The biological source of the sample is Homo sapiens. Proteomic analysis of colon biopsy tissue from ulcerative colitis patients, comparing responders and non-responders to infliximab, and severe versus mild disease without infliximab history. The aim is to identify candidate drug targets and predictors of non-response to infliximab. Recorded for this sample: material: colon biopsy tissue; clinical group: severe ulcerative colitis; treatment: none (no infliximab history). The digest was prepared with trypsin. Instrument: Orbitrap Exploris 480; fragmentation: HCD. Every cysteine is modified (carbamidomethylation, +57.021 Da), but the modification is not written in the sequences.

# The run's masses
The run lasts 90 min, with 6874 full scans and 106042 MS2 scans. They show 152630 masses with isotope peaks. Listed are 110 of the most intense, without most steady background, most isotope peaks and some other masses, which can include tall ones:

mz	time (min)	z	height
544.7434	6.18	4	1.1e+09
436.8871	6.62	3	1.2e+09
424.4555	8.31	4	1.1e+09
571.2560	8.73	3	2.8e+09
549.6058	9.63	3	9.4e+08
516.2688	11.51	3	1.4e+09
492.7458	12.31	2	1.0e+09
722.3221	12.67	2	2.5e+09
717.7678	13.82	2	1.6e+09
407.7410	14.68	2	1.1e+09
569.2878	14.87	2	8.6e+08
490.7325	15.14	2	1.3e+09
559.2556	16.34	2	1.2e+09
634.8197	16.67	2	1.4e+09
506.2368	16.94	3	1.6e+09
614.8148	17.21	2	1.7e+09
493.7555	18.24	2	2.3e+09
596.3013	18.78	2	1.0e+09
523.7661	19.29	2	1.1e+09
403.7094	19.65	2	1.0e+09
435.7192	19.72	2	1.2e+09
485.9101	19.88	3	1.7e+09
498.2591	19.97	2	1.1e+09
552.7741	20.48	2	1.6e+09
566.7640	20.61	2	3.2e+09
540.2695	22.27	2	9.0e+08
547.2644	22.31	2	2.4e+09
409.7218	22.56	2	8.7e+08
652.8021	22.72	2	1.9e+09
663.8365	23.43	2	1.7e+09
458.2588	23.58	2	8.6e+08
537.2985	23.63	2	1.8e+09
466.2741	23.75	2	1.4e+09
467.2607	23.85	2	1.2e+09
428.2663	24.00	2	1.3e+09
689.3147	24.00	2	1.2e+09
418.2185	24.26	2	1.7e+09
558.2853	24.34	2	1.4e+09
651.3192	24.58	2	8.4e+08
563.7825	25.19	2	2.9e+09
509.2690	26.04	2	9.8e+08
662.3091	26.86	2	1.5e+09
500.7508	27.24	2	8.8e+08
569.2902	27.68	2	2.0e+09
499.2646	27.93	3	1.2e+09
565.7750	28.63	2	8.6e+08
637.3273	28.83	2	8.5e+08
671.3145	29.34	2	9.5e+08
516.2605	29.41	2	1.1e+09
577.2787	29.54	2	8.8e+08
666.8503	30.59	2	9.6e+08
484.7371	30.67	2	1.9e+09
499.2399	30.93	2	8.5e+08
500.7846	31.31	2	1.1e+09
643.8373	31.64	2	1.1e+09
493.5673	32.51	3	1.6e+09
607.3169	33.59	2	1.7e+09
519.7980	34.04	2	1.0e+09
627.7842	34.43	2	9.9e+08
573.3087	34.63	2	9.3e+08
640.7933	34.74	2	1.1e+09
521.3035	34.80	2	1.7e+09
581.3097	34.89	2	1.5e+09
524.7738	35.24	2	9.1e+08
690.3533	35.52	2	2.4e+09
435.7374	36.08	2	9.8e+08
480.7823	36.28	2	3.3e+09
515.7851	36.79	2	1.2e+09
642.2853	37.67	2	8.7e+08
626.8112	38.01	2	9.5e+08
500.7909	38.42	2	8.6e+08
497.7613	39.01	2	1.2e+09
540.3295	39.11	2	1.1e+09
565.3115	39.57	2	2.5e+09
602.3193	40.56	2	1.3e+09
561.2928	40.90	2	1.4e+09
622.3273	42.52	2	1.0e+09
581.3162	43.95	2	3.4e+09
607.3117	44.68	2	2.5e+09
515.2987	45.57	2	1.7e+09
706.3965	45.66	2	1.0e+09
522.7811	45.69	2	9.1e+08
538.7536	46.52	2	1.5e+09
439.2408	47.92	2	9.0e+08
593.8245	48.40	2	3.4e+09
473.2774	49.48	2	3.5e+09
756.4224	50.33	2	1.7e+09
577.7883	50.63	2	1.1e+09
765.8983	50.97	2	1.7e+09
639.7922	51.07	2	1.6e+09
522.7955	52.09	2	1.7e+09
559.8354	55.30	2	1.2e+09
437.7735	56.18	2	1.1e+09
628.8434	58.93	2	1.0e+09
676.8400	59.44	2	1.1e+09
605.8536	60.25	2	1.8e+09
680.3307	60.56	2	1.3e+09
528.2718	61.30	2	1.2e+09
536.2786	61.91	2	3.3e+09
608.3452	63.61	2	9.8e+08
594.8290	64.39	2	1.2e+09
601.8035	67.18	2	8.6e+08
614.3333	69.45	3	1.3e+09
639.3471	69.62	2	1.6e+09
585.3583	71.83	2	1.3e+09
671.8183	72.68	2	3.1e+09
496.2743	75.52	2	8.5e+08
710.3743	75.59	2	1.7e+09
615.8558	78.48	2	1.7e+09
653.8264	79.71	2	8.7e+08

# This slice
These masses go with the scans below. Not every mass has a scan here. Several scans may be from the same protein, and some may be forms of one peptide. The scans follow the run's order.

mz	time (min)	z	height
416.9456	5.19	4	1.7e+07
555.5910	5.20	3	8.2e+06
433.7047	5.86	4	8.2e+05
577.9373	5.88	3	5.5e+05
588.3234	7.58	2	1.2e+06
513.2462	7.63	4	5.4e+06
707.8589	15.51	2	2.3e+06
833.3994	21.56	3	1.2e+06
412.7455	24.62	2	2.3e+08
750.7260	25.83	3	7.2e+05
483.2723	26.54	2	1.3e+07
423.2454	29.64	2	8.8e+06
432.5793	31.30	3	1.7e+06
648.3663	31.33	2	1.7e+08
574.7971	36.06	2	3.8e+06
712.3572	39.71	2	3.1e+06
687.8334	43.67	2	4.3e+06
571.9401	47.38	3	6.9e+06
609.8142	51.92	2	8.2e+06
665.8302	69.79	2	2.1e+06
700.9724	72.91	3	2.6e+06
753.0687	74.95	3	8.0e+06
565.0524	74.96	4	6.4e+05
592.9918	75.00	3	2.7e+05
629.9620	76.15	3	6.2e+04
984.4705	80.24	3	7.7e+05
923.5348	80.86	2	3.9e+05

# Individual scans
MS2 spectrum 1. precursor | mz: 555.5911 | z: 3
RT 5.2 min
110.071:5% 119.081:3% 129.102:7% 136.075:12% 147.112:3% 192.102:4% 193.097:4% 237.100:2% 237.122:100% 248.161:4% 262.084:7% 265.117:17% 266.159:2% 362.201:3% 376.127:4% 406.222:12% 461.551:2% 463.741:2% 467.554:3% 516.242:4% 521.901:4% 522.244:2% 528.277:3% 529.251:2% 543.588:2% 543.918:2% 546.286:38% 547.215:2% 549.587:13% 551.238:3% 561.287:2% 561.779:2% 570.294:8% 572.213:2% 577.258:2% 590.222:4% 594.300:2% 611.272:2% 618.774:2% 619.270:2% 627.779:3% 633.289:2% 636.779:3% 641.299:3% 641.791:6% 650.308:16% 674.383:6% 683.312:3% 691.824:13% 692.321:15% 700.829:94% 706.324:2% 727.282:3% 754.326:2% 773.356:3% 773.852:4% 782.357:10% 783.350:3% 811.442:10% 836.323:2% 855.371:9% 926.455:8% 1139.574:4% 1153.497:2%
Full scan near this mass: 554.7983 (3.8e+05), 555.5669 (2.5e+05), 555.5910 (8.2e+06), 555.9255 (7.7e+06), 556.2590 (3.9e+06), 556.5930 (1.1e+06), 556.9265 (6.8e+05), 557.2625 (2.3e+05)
Assignment: TYTCNVDHKPSNTK
Confidence in the match: almost certain, 99%
Fragment annotation: 237.122 a2+; 700.829 y12++; 546.286 y5+; 265.117 b2+; 650.308 y11++; 692.321 y12-NH3++; 691.824 y12-H2O++; 549.587 parent-H2O+++; 136.075 immonium Y; 406.222 y7++; 811.442 y7+; 782.357 y13++; 570.294 y10++; 926.455 y8+; 129.102 y1-H2O+; 262.084 int. TC; 641.791 y11-NH3++; 674.383 y6+; 110.071 immonium H; 1139.574 y10+; 773.852 y13-NH3++; 248.161 y2+; 376.127 int. TCN; 773.356 y13-H2O++; 467.554 y12+++; 147.112 y1+; 551.238 b9-H2O++; 528.277 y5-H2O+; 362.201 y3+; 641.299 y11-H2O++; 529.251 y5-NH3+; 463.741 y8++; 561.287 y10-H2O++; 561.779 y10-NH3++; 836.323 b7-H2O+; 266.159 int. HK

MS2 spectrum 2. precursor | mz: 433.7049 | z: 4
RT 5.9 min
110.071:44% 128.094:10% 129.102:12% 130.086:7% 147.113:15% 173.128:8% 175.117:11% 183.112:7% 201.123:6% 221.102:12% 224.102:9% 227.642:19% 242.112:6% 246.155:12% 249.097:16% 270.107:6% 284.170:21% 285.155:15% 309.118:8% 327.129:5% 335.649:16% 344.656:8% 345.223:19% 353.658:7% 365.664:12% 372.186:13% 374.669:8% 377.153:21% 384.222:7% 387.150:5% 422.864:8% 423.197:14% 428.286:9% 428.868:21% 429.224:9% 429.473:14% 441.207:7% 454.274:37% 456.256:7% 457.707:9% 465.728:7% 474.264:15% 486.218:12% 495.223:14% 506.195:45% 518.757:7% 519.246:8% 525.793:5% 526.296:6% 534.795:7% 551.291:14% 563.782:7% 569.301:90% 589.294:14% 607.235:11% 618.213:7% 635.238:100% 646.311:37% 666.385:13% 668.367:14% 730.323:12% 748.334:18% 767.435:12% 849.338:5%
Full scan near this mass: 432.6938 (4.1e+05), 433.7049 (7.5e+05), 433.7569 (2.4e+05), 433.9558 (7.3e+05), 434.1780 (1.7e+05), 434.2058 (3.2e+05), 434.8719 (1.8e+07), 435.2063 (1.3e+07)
Assignment: HPSHSTTPSGPGDEVAR
Confidence in the match: almost certain, 99%
Fragment annotation: 110.071 immonium H; 646.311 y6+; 345.223 y3+; 748.334 b7+; 474.264 y4+; 423.197 b8++; 495.223 b10++; 589.294 y5+; 372.186 y7++; 221.102 b4-H2O++; 365.664 b7-H2O++; 486.218 b10-H2O++; 730.323 b7-H2O+; 246.155 y2+; 175.117 y1+; 457.707 b9-H2O++; 224.102 int. PSG-H2O; 374.669 b7++; 456.256 y4-H2O+; 270.107 int. PGD; 242.112 int. PSG; 327.129 int. GPGD

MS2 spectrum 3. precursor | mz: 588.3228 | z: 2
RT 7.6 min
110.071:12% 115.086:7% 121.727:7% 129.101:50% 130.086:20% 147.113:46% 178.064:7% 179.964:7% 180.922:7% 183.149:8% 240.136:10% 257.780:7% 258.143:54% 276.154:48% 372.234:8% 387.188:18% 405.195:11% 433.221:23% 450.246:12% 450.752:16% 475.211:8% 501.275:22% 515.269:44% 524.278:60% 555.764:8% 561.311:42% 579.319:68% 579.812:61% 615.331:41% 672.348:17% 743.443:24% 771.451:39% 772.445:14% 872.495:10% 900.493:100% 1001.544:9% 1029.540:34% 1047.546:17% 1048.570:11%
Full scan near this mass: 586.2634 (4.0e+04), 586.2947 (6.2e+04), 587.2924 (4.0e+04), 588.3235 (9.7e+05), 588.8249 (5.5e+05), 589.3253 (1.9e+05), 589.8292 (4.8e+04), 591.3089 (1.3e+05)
Assignment: RFEKPLEEK
Confidence in the match: almost certain, 99%
Fragment annotation: 900.493 b7+; 579.319 parent-H2O++; 579.812 parent-NH3++; 258.143 y2-H2O+; 129.101 y1-H2O+; 276.154 y2+; 147.113 y1+; 515.269 b8++; 561.311 b4+; 615.331 y5+; 771.451 b6+; 1029.540 b8+; 743.443 y6+; 433.221 b3+; 501.275 y8-H2O++; 130.086 y1-NH3+; 387.188 y3-H2O+; 450.752 b7++; 405.195 y3+; 872.495 a7+; 1001.544 y8-H2O+

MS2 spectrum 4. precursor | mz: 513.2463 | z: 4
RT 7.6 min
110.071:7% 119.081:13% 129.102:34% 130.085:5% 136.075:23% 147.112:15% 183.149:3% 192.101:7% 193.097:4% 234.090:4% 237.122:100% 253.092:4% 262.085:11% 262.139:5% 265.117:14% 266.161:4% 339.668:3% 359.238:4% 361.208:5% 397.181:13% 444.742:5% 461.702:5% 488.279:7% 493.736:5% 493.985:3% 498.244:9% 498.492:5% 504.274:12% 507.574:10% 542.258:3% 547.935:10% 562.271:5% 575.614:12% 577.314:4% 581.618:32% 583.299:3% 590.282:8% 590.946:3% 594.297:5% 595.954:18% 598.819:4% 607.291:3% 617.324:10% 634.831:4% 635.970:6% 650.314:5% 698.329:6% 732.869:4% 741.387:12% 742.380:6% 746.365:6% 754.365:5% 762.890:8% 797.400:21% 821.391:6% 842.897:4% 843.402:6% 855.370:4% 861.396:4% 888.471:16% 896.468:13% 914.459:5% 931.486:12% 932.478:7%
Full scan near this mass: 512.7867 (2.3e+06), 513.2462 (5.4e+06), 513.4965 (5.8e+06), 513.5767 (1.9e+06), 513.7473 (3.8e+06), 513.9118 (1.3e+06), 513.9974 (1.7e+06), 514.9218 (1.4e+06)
Assignment: unassigned

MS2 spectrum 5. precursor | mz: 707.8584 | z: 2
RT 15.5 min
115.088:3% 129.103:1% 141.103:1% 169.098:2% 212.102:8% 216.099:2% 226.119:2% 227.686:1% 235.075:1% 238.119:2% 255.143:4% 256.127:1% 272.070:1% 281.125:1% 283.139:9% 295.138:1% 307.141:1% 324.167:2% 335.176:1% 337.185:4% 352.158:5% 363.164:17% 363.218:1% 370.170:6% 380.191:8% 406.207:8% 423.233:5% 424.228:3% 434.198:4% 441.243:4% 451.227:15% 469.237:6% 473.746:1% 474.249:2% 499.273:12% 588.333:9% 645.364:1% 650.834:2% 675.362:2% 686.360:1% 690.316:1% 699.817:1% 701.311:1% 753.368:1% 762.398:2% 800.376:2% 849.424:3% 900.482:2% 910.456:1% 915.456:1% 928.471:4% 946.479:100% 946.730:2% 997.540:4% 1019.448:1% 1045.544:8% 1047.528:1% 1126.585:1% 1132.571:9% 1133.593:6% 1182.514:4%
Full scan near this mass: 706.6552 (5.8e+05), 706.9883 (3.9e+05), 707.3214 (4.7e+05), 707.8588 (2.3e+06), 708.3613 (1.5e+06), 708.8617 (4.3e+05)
Assignment: GGPASVPSSSPGTSVK
Confidence in the match: almost certain, 99%
Fragment annotation: 946.479 y10+; 451.227 b6-H2O+; 588.333 y6+; 1132.571 y12+; 283.139 b4+; 212.102 b3+; 1045.544 y11+; 469.237 b6+; 370.170 b5+; 352.158 b5-H2O+; 441.243 a6+; 255.143 a4+; 928.471 y10-H2O+; 849.424 y9+; 762.398 y8+; 675.362 y7+; 238.119 int. PAS-H2O; 650.834 y14++; 226.119 int. GPA; 474.249 y5-NH3+; 473.746 y10++; 256.127 int. PAS; 129.103 y1-H2O+

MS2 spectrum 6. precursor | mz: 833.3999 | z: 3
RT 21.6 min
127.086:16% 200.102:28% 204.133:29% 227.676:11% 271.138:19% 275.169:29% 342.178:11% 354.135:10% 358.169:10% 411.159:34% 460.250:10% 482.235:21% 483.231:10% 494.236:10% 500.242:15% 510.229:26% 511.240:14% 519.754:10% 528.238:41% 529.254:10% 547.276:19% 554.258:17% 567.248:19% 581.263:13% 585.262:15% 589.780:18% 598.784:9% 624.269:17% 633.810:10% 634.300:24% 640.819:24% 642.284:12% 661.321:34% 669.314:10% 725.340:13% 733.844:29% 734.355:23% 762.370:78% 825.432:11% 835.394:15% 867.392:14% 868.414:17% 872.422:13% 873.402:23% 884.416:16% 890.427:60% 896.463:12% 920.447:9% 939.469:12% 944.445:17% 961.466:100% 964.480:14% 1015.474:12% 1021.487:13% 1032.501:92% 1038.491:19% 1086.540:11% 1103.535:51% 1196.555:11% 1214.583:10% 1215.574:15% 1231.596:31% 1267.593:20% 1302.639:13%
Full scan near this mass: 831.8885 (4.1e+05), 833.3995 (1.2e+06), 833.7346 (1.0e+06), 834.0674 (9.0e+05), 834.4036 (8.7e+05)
Assignment: EAGGGGVGGPGAK(carb)SAAQAAAQTNSNAAGK
Confidence in the match: highly likely, 90%
Fragment annotation: 961.466 y10+; 1032.501 y11+; 762.370 y8+; 890.427 y9+; 1103.535 y12+; 528.238 b7+; 661.321 y7+; 411.159 b6-H2O+; 1231.596 y13+; 733.844 b18++; 204.133 y2+; 275.169 y3+; 200.102 int. AQ; 510.229 b7-H2O+; 634.300 b16++; 873.402 y9-NH3+; 1267.593 b16+; 271.138 int. AAQ; 1038.491 b13+; 547.276 y6+; 567.248 b8-H2O+; 589.780 b15-H2O++; 944.445 y10-NH3+; 624.269 b9-H2O+; 554.258 b14-H2O++; 500.242 a7+; 585.262 b8+; 511.240 b13-NH3++; 867.392 b12+; 1302.639 y14+; 872.422 y9-H2O+; 725.340 b18-NH3++; 1015.474 y11-NH3+; 642.284 b9+; 342.178 int. AAQA; 1196.555 b15+; 1214.583 y13-NH3+; 358.169 int. SAAQ; 354.135 b5-H2O+; 460.250 y5+; 519.754 b13++; 920.447 y20-NH3++; 598.784 b15++

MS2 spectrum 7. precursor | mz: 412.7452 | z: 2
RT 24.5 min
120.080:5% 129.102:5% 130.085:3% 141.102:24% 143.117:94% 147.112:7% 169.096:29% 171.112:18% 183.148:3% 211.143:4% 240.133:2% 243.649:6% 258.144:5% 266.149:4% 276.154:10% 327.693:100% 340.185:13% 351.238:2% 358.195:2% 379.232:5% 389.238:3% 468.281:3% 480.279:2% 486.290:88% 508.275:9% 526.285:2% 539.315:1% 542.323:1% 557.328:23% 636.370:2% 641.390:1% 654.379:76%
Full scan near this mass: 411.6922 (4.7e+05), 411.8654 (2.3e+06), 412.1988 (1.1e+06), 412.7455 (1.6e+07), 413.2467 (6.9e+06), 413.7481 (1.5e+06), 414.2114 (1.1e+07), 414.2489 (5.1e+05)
Assignment: GLPAPIEK
Confidence in the match: almost certain, 98%
Fragment annotation: 327.693 y6++; 143.117 a2+; 486.290 y4+; 654.379 y6+; 169.096 int. PA; 141.102 int. PA-CO; 557.328 y5+; 171.112 b2+; 340.185 int. PIE; 276.154 y2+; 508.275 int. PAPIE; 147.112 y1+; 243.649 y4++; 379.232 int. LPAP; 258.144 y2-H2O+; 129.102 y1-H2O+; 211.143 int. LP; 266.149 int. PAP; 183.148 int. LP-CO; 468.281 y4-H2O+; 130.085 y1-NH3+; 389.238 y3+; 636.370 y6-H2O+; 539.315 y5-H2O+

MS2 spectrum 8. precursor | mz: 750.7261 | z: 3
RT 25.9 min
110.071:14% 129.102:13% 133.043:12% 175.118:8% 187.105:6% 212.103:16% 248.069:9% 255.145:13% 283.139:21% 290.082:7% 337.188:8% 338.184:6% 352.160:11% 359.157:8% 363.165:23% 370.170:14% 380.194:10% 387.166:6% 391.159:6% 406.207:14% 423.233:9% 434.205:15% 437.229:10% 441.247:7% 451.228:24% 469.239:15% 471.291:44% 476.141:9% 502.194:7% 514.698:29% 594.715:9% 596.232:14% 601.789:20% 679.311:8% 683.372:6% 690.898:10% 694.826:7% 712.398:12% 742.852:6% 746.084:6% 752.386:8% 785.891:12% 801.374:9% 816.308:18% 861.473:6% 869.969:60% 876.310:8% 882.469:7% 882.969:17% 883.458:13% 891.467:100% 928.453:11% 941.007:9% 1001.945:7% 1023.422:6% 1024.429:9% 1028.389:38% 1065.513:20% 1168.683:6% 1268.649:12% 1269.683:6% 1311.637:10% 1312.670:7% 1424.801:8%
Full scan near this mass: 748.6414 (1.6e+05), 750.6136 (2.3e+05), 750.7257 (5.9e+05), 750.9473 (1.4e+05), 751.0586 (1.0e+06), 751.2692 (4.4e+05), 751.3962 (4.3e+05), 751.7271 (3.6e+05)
Assignment: GGPASVPSSSPGTSVK(carb)KPDPNIK
Confidence in the match: less likely, 20%
Could also be: GGPASVPSSSPGTSVKK(carb)PDPNIK, less likely, 20%
The doubt is over which residue is modified.
Fragment annotation, taking the likeliest candidate: 891.467 y17++; 471.291 y4+; 451.228 b6-H2O+; 283.139 b4+; 882.969 y17-NH3++; 212.103 b3+; 469.239 b6+; 370.170 b5+; 129.102 y1-H2O+; 255.145 a4+; 712.398 y13++; 352.160 b5-H2O+; 941.007 y18++; 359.157 int. PSSS; 441.247 a6+; 882.469 y17-H2O++; 683.372 y6+

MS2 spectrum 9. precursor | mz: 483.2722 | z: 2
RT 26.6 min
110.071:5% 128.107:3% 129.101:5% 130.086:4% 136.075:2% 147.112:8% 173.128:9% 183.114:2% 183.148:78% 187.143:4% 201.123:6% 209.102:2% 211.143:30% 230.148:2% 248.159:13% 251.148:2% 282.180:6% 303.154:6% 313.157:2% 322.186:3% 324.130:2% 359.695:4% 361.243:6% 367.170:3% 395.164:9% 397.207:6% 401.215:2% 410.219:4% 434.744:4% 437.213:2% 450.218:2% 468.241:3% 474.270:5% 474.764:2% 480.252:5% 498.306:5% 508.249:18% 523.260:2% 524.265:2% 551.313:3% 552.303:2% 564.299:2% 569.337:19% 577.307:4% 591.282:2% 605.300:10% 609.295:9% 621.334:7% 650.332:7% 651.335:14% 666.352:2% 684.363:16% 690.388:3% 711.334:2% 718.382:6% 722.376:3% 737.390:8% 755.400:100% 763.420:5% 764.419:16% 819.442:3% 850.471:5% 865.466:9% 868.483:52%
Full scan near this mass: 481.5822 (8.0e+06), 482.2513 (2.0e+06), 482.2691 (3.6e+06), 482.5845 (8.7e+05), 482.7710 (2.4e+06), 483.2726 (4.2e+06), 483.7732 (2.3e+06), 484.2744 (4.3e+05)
Assignment: PIEGATHIK
Confidence in the match: about even, 40%
Could also be: IPEGATHIK, less likely, 35%
The peaks leave doubt about the order of one residue pair.
Fragment annotation, taking the likeliest candidate: 755.400 y7+; 183.148 a2+; 868.483 y8+; 211.143 b2+; 569.337 y5+; 147.112 y1+; 737.390 y7-H2O+; 397.207 b4+; 129.101 y1-H2O+; 498.306 y4+; 110.071 immonium H; 474.270 parent-H2O++; 850.471 y8-H2O+; 130.086 y1-NH3+; 434.744 y8++; 410.219 b8++; 468.241 b5+; 367.170 int. GATH; 251.148 int. HI; 401.215 b8-H2O++

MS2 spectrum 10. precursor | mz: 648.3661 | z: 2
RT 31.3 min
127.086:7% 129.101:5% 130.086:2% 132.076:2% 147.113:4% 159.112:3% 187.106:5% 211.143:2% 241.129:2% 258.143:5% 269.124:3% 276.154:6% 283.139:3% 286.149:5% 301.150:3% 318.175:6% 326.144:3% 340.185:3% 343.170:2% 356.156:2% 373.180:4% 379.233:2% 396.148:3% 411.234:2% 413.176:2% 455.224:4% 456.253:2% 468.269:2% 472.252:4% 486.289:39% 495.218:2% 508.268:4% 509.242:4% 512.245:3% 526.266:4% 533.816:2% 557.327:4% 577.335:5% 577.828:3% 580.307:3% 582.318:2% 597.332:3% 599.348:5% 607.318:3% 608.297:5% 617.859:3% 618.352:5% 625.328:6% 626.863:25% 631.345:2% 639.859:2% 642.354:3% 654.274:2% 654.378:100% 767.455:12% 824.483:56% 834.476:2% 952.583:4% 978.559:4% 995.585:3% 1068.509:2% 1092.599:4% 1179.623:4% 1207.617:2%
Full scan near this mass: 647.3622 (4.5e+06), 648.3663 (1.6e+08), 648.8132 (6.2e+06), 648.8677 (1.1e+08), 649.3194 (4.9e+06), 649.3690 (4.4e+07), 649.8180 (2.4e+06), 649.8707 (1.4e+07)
Relative to scan 7, this peptide measures about 471.24 Da heavier. Shared peaks include scan 7's y1+, y2+, y4+, y5+ and y6+. Moved by the same mass: scan 7's b2+ to 642.354 (b6+ here).
Assignment: VSNK(carb)GLPAPIEK
Confidence in the match: highly likely, 90%
Fragment annotation: 654.378 y6+; 824.483 y8+; 486.289 y4+; 767.455 y7+; 625.328 b6-NH3+; 276.154 y2+; 258.143 y2-H2O+; 187.106 b2+; 286.149 int. NK(carb); 129.101 y1-H2O+; 978.559 y9-NH3+; 455.224 b4-NH3+; 1179.623 y11-NH3+; 147.113 y1+; 472.252 b4+; 557.327 y5+; 373.180 int. SNK(carb); 1092.599 y10-NH3+; 159.112 a2+; 340.185 int. PIE; 301.150 b3+; 995.585 y9+; 512.245 b5-NH3+; 283.139 b3-H2O+; 642.354 b6+; 456.253 int. NK(carb)GL; 130.086 y1-NH3+; 211.143 int. LP; 343.170 int. NK(carb)G; 379.233 int. LPAP; 639.859 parent-NH3++

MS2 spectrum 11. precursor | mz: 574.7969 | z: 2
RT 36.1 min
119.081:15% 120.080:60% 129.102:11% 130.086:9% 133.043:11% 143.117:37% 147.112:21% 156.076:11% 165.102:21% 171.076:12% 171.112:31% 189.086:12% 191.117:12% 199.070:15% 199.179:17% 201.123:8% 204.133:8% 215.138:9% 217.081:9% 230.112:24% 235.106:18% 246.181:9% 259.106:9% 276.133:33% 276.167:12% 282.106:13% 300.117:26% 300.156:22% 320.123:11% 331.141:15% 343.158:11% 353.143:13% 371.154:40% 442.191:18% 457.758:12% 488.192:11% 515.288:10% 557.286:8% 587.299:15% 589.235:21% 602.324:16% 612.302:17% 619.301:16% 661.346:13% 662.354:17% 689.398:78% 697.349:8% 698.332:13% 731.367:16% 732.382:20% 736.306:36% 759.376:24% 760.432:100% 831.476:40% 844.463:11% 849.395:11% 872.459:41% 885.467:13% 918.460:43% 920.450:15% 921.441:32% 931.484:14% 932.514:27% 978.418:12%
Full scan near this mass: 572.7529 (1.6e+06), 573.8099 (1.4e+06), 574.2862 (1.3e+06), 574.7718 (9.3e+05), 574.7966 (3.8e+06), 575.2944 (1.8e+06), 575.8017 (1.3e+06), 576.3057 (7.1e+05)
Assignment: ESTAALGCLVK
Confidence in the match: highly likely, 90%
Fragment annotation: 760.432 y7+; 689.398 y6+; 371.154 b4-H2O+; 831.476 y8+; 932.514 y9+; 300.117 b3-H2O+; 147.112 y1+; 442.191 b5-H2O+; 612.302 b7-H2O+; 331.141 int. LGC; 199.070 b2-H2O+; 189.086 a2+; 457.758 y9-H2O++; 133.043 immonium C(cam); 129.102 y1-H2O+; 217.081 b2+; 246.181 y2+; 130.086 y1-NH3+

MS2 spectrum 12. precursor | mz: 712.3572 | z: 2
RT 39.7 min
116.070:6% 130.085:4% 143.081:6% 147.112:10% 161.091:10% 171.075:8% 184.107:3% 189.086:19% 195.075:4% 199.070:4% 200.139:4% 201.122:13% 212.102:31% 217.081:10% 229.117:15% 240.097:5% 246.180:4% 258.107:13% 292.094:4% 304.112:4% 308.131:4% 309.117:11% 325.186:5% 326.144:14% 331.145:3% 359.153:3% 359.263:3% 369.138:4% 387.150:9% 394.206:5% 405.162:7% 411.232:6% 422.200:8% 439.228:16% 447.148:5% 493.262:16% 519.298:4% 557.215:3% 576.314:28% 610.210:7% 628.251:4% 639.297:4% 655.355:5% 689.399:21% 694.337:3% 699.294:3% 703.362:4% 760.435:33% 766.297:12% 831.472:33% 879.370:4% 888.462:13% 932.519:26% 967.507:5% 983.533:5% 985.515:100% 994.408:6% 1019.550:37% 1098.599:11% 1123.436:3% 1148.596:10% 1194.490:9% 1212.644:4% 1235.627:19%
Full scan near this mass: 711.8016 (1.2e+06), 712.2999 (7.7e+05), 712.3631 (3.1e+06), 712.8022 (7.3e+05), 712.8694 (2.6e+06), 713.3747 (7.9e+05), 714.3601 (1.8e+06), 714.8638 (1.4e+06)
Against scan 11, the neutral mass is about 275.12 Da heavier. The peaks in common include scan 11's y1+, y2+, y6+, y7+, y8+ and y9+.
Assignment: STSESTAALGCLVK
Confidence in the match: almost certain, 99%
Fragment annotation: 1019.550 y10+; 831.472 y8+; 760.435 y7+; 576.314 y5+; 932.519 y9+; 689.399 y6+; 189.086 b2+; 1235.627 y12+; 258.107 b3-H2O+; 147.112 y1+; 1148.596 y11+; 217.081 int. SE; 161.091 a2+; 387.150 b4-H2O+; 171.075 b2-H2O+; 405.162 b4+; 143.081 int. AA; 199.070 int. SE-H2O; 246.180 y2+; 130.085 y1-NH3+; 519.298 y4+; 304.112 int. SES; 359.263 y3+
Further peaks fit a co-eluting peptide: NPNLPPETVDSLK [z=2] - 212.102 b2+; 326.144 b3+; 439.228 b4+; 888.462 y8+; 985.515 y9+; 1098.599 y10+; 1212.644 y11+

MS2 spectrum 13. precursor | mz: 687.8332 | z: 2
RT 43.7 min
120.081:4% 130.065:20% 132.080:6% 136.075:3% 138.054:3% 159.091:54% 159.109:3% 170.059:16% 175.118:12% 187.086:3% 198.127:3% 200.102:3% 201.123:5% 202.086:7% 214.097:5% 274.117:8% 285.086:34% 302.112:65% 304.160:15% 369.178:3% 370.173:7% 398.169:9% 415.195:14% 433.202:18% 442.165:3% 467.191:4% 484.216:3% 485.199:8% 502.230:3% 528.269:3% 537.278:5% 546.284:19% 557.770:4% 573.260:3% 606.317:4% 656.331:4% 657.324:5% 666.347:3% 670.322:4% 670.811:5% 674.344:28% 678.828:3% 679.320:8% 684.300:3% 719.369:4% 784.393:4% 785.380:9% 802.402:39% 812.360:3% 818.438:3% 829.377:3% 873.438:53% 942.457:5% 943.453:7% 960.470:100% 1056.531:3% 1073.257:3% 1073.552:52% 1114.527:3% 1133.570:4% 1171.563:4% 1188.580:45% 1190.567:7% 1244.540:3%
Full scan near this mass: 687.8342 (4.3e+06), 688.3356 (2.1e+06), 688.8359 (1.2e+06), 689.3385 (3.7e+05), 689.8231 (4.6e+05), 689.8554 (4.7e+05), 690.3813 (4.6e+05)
Assignment: WDLSAQQIEER
Confidence in the match: almost certain, 99%
Fragment annotation: 960.470 y8+; 302.112 b2+; 159.091 immonium W; 873.438 y7+; 1073.552 y9+; 1188.580 y10+; 802.402 y6+; 674.344 y5+; 546.284 y4+; 433.202 y3+; 304.160 y2+; 415.195 b3+; 175.118 y1+; 785.380 y6-NH3+; 679.320 parent-NH3++; 274.117 a2+; 942.457 b8+; 201.123 int. LS; 537.278 y9++; 656.331 y5-H2O+; 784.393 y6-H2O+; 1171.563 y10-NH3+; 484.216 b4-H2O+; 573.260 b5+; 678.828 parent-H2O++; 1056.531 y9-NH3+; 502.230 b4+; 200.102 int. AQ; 829.377 b7+; 684.300 b6-NH3+; 812.360 b7-NH3+; 528.269 y4-H2O+

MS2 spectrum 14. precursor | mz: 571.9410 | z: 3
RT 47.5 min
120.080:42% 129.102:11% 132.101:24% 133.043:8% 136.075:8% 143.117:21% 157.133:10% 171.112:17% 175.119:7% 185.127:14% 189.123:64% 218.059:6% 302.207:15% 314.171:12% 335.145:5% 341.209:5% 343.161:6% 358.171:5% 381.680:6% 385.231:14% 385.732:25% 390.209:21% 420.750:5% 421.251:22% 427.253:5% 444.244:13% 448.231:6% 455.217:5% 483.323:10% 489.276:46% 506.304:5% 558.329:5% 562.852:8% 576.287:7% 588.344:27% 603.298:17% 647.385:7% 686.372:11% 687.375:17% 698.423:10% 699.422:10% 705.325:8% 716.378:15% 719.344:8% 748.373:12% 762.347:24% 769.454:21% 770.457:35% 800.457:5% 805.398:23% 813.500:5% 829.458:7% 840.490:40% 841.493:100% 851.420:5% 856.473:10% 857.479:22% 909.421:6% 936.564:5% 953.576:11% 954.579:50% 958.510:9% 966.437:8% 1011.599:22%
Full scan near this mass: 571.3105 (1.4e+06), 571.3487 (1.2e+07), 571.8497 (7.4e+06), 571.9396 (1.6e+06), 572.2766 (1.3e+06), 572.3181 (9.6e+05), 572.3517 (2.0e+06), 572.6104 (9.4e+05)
Assignment: (carb)-PGHLQEGFGCVVTNR
Confidence in the match: about even, 60%
Fragment annotation: 489.276 y4+; 120.080 immonium F; 588.344 y5+; 762.347 b7+; 805.398 y7+; 390.209 y3+; 748.373 y6+; 966.437 b9+; 133.043 immonium C(cam); 705.325 b6+; 576.287 b5+; 175.119 y1+; 909.421 b8+; 381.680 b7++; 448.231 b4+; 335.145 b3+; 455.217 b8++

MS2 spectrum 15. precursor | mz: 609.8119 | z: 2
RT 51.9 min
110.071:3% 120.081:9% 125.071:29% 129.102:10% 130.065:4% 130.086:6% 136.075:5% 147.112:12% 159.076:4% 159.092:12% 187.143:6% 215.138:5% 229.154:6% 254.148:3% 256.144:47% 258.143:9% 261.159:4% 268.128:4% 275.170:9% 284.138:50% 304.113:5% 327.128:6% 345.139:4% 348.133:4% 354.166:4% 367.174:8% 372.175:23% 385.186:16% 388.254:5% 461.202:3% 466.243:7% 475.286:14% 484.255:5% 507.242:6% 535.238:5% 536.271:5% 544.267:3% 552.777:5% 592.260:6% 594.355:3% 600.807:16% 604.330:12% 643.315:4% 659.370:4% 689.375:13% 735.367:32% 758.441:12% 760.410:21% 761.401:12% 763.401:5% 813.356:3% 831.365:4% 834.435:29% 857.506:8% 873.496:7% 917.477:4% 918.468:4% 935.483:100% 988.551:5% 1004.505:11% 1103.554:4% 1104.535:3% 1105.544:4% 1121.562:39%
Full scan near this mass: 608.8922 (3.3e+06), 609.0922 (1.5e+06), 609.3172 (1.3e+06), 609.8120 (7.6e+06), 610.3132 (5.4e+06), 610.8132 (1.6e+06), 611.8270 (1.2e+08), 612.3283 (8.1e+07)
Assignment: PWTVMESLQK
Confidence in the match: almost certain, 99%
Fragment annotation: 935.483 y8+; 284.138 b2+; 256.144 a2+; 1121.562 y9+; 735.367 y6+; 834.435 y7+; 385.186 b3+; 600.807 parent-H2O++; 475.286 y4+; 604.330 y5+; 159.092 immonium W; 147.112 y1+; 129.102 y1-H2O+; 275.170 y2+; 258.143 y2-NH3+; 367.174 b3-H2O+; 466.243 b4-H2O+; 130.086 y1-NH3+; 484.255 b4+; 552.777 y9-NH3++; 388.254 y3+; 1105.544 y9-NH3+ isotope; 1103.554 y9-H2O+; 917.477 y8-H2O+; 831.365 b7+; 813.356 b7-H2O+; 461.202 int. TVME; 1104.535 y9-NH3+

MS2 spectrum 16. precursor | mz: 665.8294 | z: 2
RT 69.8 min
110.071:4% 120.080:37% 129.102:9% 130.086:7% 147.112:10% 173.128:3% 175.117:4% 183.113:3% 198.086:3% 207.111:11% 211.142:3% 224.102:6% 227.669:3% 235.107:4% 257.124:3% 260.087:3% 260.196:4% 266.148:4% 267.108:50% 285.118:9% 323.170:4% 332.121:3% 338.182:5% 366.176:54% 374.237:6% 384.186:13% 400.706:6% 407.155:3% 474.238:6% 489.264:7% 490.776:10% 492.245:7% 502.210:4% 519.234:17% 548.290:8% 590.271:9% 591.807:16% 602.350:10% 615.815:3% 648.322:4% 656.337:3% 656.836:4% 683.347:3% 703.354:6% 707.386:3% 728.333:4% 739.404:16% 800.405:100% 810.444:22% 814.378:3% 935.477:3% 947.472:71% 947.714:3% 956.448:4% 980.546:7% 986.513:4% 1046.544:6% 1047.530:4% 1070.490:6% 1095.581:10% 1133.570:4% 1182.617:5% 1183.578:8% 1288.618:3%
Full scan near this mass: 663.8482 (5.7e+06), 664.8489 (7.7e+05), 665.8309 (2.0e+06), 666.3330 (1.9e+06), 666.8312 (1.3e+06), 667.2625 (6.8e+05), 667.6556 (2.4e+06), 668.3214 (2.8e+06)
Assignment: (carb)-GPSVFPLAPCSR
Confidence in the match: highly likely, 90%
Fragment annotation: 800.405 y7+; 947.472 y8+; 366.176 b4-H2O+; 267.108 b3-H2O+; 120.080 immonium F; 519.234 y4+; 384.186 b4+; 590.271 y5+; 285.118 b3+; 400.706 y7++; 474.238 y8++; 1046.544 y9+; 703.354 y6+; 502.210 y4-NH3+; 175.117 y1+; 1133.570 y10+; 615.815 y11++; 257.124 a3+; 211.142 int. PL; 198.086 b2+

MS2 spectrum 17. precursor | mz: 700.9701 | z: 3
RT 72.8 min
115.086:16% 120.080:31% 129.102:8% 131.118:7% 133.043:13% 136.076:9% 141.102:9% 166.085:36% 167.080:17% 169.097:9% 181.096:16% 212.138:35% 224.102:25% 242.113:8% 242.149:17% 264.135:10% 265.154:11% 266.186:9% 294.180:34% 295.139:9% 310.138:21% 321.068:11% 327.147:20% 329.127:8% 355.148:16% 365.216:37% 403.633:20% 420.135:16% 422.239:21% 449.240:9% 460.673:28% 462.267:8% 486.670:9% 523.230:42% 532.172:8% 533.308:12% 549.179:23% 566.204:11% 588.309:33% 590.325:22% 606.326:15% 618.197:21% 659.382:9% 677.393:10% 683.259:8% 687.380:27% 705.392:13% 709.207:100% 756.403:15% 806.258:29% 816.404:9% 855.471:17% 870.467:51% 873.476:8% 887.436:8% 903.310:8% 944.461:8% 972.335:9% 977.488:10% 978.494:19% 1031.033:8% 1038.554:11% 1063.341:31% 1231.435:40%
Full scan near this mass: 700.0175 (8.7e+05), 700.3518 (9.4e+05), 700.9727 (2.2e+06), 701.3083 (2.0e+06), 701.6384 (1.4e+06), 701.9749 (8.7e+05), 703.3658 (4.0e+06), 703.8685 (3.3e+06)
Assignment: CCVECPPCPAPPVAGPSVF
Confidence in the match: almost certain, 99%
Fragment annotation: 709.207 b5+; 870.467 y9+; 523.230 int. PPCPA; 1231.435 b10+; 365.216 int. APPV; 166.085 y1+; 294.180 int. PPV; 120.080 immonium F; 1063.341 b8+; 806.258 b6+; 224.102 int. GPS-H2O; 549.179 b4+; 422.239 int. PPVAG; 420.135 b3+; 133.043 a1+; 533.308 int. PAPPVA; 265.154 y2+; 321.068 b2+; 1038.554 y11+; 449.240 y4+; 462.267 int. PAPPV; 242.113 int. GPS; 903.310 b7+; 329.127 int. CPA

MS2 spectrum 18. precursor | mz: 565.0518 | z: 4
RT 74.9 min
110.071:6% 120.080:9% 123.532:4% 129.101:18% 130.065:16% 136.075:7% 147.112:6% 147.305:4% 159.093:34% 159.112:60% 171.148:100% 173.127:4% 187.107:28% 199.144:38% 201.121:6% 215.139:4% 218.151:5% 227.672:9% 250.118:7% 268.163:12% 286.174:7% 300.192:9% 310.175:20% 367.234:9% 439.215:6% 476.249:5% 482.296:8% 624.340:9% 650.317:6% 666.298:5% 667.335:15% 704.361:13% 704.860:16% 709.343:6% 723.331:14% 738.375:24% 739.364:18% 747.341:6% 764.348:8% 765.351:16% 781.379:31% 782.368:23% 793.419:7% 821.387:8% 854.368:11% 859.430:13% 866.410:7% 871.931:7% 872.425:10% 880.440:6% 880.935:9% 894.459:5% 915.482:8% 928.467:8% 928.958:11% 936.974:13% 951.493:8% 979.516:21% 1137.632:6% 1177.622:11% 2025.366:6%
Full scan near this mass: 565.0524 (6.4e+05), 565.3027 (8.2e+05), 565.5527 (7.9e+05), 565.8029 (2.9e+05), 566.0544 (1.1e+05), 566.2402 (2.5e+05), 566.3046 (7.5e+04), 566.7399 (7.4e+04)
Assignment: VVSVLTVVHQDWLNGK(carb)EYK
Confidence in the match: highly likely, 90%
Fragment annotation: 171.148 a2+; 159.112 int. VS-CO; 199.144 b2+; 159.093 immonium W; 781.379 y6+; 187.107 int. VS; 310.175 y2+; 129.101 y1-H2O+; 667.335 y5+; 704.361 b18+++; 936.974 y15++; 268.163 b3-H2O+; 880.935 y14++ isotope; 300.192 int. SVL; 367.234 b4-H2O+; 928.467 y15-NH3++; 821.387 y13-NH3++; 764.348 y6-NH3+; 286.174 b3+; 136.075 immonium Y; 871.931 y14-NH3++; 110.071 immonium H; 147.112 y1+; 650.317 y5-NH3+; 880.440 y14++; 439.215 y3+; 201.121 int. TV; 894.459 y7+; 173.127 int. TV-CO; 215.139 int. LT

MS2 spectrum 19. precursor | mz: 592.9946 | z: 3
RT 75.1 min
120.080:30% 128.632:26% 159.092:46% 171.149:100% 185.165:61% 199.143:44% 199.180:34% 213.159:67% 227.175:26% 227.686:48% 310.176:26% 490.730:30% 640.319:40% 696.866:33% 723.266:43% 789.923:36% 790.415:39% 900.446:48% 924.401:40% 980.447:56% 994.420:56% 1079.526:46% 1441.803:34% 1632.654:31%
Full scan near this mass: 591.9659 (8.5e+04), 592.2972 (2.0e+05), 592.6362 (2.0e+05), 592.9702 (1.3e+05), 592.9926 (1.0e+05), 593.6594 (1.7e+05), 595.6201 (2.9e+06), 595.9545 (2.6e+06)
Assignment: VVSVLTVVHQDWLN(-nh3)GK
Confidence in the match: less likely, 20%
Could also be: VVSVLTVVHQ(-nh3)DWLNGK, less likely, 15%
The doubt is over which residue is modified.
Fragment annotation, taking the likeliest candidate: 171.149 a2+; 213.159 int. VL; 185.165 int. VL-CO; 980.447 y8+; 159.092 immonium W; 1079.526 y9+; 199.143 b2+; 640.319 y11++; 789.923 y14++; 696.866 y12++; 490.730 y8++

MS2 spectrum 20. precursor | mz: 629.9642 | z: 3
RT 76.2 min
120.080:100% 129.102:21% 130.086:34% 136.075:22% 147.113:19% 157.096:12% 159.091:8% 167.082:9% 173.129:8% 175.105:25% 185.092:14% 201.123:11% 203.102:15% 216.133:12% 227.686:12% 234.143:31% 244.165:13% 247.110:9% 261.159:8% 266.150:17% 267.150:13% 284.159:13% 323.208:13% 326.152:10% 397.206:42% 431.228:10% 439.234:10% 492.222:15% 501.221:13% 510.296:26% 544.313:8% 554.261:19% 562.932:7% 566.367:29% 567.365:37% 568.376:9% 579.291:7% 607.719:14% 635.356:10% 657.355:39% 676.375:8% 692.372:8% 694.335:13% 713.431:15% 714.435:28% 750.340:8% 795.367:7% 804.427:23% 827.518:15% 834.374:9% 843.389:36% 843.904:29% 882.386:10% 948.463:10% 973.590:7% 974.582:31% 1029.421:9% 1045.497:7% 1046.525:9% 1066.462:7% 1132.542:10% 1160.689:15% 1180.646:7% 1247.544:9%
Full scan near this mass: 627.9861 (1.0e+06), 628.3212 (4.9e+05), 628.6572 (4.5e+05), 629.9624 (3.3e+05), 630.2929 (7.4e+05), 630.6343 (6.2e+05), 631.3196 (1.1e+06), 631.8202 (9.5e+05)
Assignment: TTPPMLDSD(-h2o)GSFFLYSK
Confidence in the match: less likely, 25%
Could also be: TTPPMLDS(-h2o)DGSFFLYSK, less likely, 25%; TTPPMLDSDGS(-h2o)FFLYSK, less likely, 20%; TTPPMLD(-h2o)SDGSFFLYSK, less likely, 15%
The doubt is over which residue is modified.
Fragment annotation, taking the likeliest candidate: 120.080 immonium F; 397.206 b4+; 657.355 y5+; 843.389 b8+; 130.086 y1-NH3+; 234.143 y2+; 510.296 y4+; 175.105 a2+; 804.427 y6+; 136.075 immonium Y; 129.102 y1-H2O+; 554.261 int. PPMLD; 147.113 y1+; 203.102 b2+; 185.092 b2-H2O+; 216.133 y2-H2O+; 1132.542 y10+; 326.152 int. PPM; 439.234 int. PPML; 1247.544 y11+; 261.159 int. FL; 1066.462 b11-H2O+; 1045.497 y9+

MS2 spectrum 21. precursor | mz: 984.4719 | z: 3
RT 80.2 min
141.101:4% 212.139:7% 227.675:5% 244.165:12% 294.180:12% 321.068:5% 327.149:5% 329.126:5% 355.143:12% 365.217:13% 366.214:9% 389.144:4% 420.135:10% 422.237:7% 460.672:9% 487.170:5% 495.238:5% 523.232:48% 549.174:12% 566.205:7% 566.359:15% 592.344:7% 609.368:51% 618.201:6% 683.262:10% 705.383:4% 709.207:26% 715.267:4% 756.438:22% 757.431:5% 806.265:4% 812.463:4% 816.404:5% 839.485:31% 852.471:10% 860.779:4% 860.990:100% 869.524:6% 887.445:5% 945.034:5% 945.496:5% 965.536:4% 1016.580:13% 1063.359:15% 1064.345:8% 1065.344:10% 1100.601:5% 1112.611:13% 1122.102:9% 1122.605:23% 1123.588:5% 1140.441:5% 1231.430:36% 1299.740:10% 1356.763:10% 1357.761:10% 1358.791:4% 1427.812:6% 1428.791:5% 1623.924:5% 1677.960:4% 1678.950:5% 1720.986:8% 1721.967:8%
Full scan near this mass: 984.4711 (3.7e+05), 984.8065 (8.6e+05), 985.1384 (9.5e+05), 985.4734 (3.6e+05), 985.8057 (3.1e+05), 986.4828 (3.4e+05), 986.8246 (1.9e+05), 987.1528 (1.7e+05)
Against scan 17, the neutral mass is about 850.51 Da heavier. Recurring here: scan 17's b2+, b3+, b4+, b5+, b6+ and b10+. Moved by the same mass: scan 17's y1+ to 1016.580 (y8+ here), y4+ to 1299.740 (y11+ here), y9+ to 1720.986 (y16+ here).
Assignment: CCVECPPCPAPPVAGPSVFLFPPK(carb)PK
Confidence in the match: highly likely, 90%
Fragment annotation: 860.990 y16++; 609.368 y5+; 523.232 int. PPCPA; 1231.430 b10+; 709.207 b5+; 1122.605 y21++ isotope; 756.438 y6+; 365.217 int. APPV; 1016.580 y8+; 294.180 int. PPV; 549.174 b4+; 355.143 int. CPP; 244.165 y2+; 852.471 y16-NH3++; 1357.761 y12+ isotope; 1299.740 y11+; 420.135 b3+; 1356.763 y12+; 1122.102 y21++; 366.214 int. PPK(carb); 1720.986 y16+; 592.344 y5-NH3+; 422.237 int. PPVAG; 1427.812 y13+; 869.524 y7+; 321.068 b2+; 945.034 y18++; 1623.924 y15+; 329.126 int. CPA; 806.265 b6+; 812.463 y15++

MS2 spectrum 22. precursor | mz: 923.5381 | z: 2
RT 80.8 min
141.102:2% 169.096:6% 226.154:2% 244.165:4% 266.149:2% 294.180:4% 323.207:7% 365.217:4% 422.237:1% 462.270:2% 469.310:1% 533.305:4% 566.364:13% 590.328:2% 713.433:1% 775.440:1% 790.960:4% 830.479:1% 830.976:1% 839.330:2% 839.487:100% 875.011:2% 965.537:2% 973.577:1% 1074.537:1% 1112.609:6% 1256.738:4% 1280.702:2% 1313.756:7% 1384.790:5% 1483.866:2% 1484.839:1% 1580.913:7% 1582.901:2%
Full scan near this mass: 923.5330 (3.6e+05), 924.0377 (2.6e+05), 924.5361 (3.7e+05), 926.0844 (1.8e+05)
Assignment: PAPPVAGPSVFLFPPKPK
Confidence in the match: highly likely, 90%
Fragment annotation: 839.487 y16++; 566.364 y5+; 323.207 int. PPK; 1313.756 y12+; 1580.913 y15+; 169.096 b2+; 1384.790 y13+; 365.217 int. APPV; 1256.738 y11+; 533.305 b6+; 790.960 y15++; 294.180 int. PPV; 244.165 y2+; 462.270 b5+; 1280.702 b13+; 875.011 y17++; 141.102 a2+; 266.149 b3+; 1483.866 y14+; 590.328 b7+; 226.154 y2-H2O+; 713.433 y6+; 973.577 y8+; 422.237 int. PPVAG; 830.976 y16-NH3++; 830.479 y16-H2O++; 469.310 y4+

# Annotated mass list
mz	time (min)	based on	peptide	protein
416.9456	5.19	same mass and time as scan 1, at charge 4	TYTCNVDHKPSNTK	IGHG2 (or a close relative)
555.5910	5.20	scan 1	TYTCNVDHKPSNTK	IGHG2 (or a close relative)
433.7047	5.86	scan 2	HPSHSTTPSGPGDEVAR	ARFIP2
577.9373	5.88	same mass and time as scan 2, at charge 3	HPSHSTTPSGPGDEVAR	ARFIP2
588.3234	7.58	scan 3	RFEKPLEEK	SERBP1
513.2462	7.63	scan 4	no label	-
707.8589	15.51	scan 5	GGPASVPSSSPGTSVK	DYNC1LI2
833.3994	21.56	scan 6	EAGGGGVGGPGAK(carb)SAAQAAAQTNSNAAGK	SERBP1
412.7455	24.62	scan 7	GLPAPIEK	IGHG2 (or a close relative)
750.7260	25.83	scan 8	GGPASVPSSSPGTSVK(carb)KPDPNIK (only a guess)	DYNC1LI2, if the peptide is right
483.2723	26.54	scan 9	PIEGATHIK (only a guess)	-
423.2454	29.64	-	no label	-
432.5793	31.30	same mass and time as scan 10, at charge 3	VSNK(carb)GLPAPIEK	IGHG2
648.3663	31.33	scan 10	VSNK(carb)GLPAPIEK	IGHG2
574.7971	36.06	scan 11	ESTAALGCLVK	IGHG2 (or a close relative)
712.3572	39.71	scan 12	STSESTAALGCLVK	IGHG2 (or a close relative)
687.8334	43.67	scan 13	WDLSAQQIEER	THOP1
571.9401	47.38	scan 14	(carb)-PGHLQEGFGCVVTNR (uncertain)	SERBP1, if the peptide is right
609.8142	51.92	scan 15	PWTVMESLQK	DYNC1LI2
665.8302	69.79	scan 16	(carb)-GPSVFPLAPCSR	IGHG2 (or a close relative)
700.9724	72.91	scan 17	CCVECPPCPAPPVAGPSVF	IGHG2
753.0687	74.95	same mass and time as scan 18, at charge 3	VVSVLTVVHQDWLNGK(carb)EYK	IGHG2
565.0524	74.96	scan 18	VVSVLTVVHQDWLNGK(carb)EYK	IGHG2
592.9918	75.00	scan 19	VVSVLTVVHQDWLN(-nh3)GK (only a guess)	IGHG2, if the peptide is right
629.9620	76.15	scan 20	TTPPMLDSD(-h2o)GSFFLYSK (site uncertain)	IGHG2 (or a close relative)
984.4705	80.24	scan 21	CCVECPPCPAPPVAGPSVFLFPPK(carb)PK	IGHG2
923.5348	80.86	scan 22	PAPPVAGPSVFLFPPKPK	IGHG2

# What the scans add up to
- Scans 1, 7, 10, 11, 12, 16, 17, 18, 20, 21 and 22: 11 peptides of Immunoglobulin heavy constant gamma 2 (IGHG2, P01859). These scans cover residues 5-30, 80-93, 102-127, 181-199, 202-213 and 272-288 of its 395 residues. 6 of the peptides could also come from a close relative. Scan 19 may belong here too.
- Scans 3 and 6: 2 peptides of SERPINE1 mRNA-binding protein 1 (SERBP1, Q8NC51). These scans cover residues 40-68 and 137-145 of its 408 residues. Scan 14 may belong here too.
- Scans 5 and 15: 2 peptides of Cytoplasmic dynein 1 light intermediate chain 2 (DYNC1LI2, O43237). These scans cover residues 142-151 and 398-413 of its 492 residues. Scan 8 may belong here too.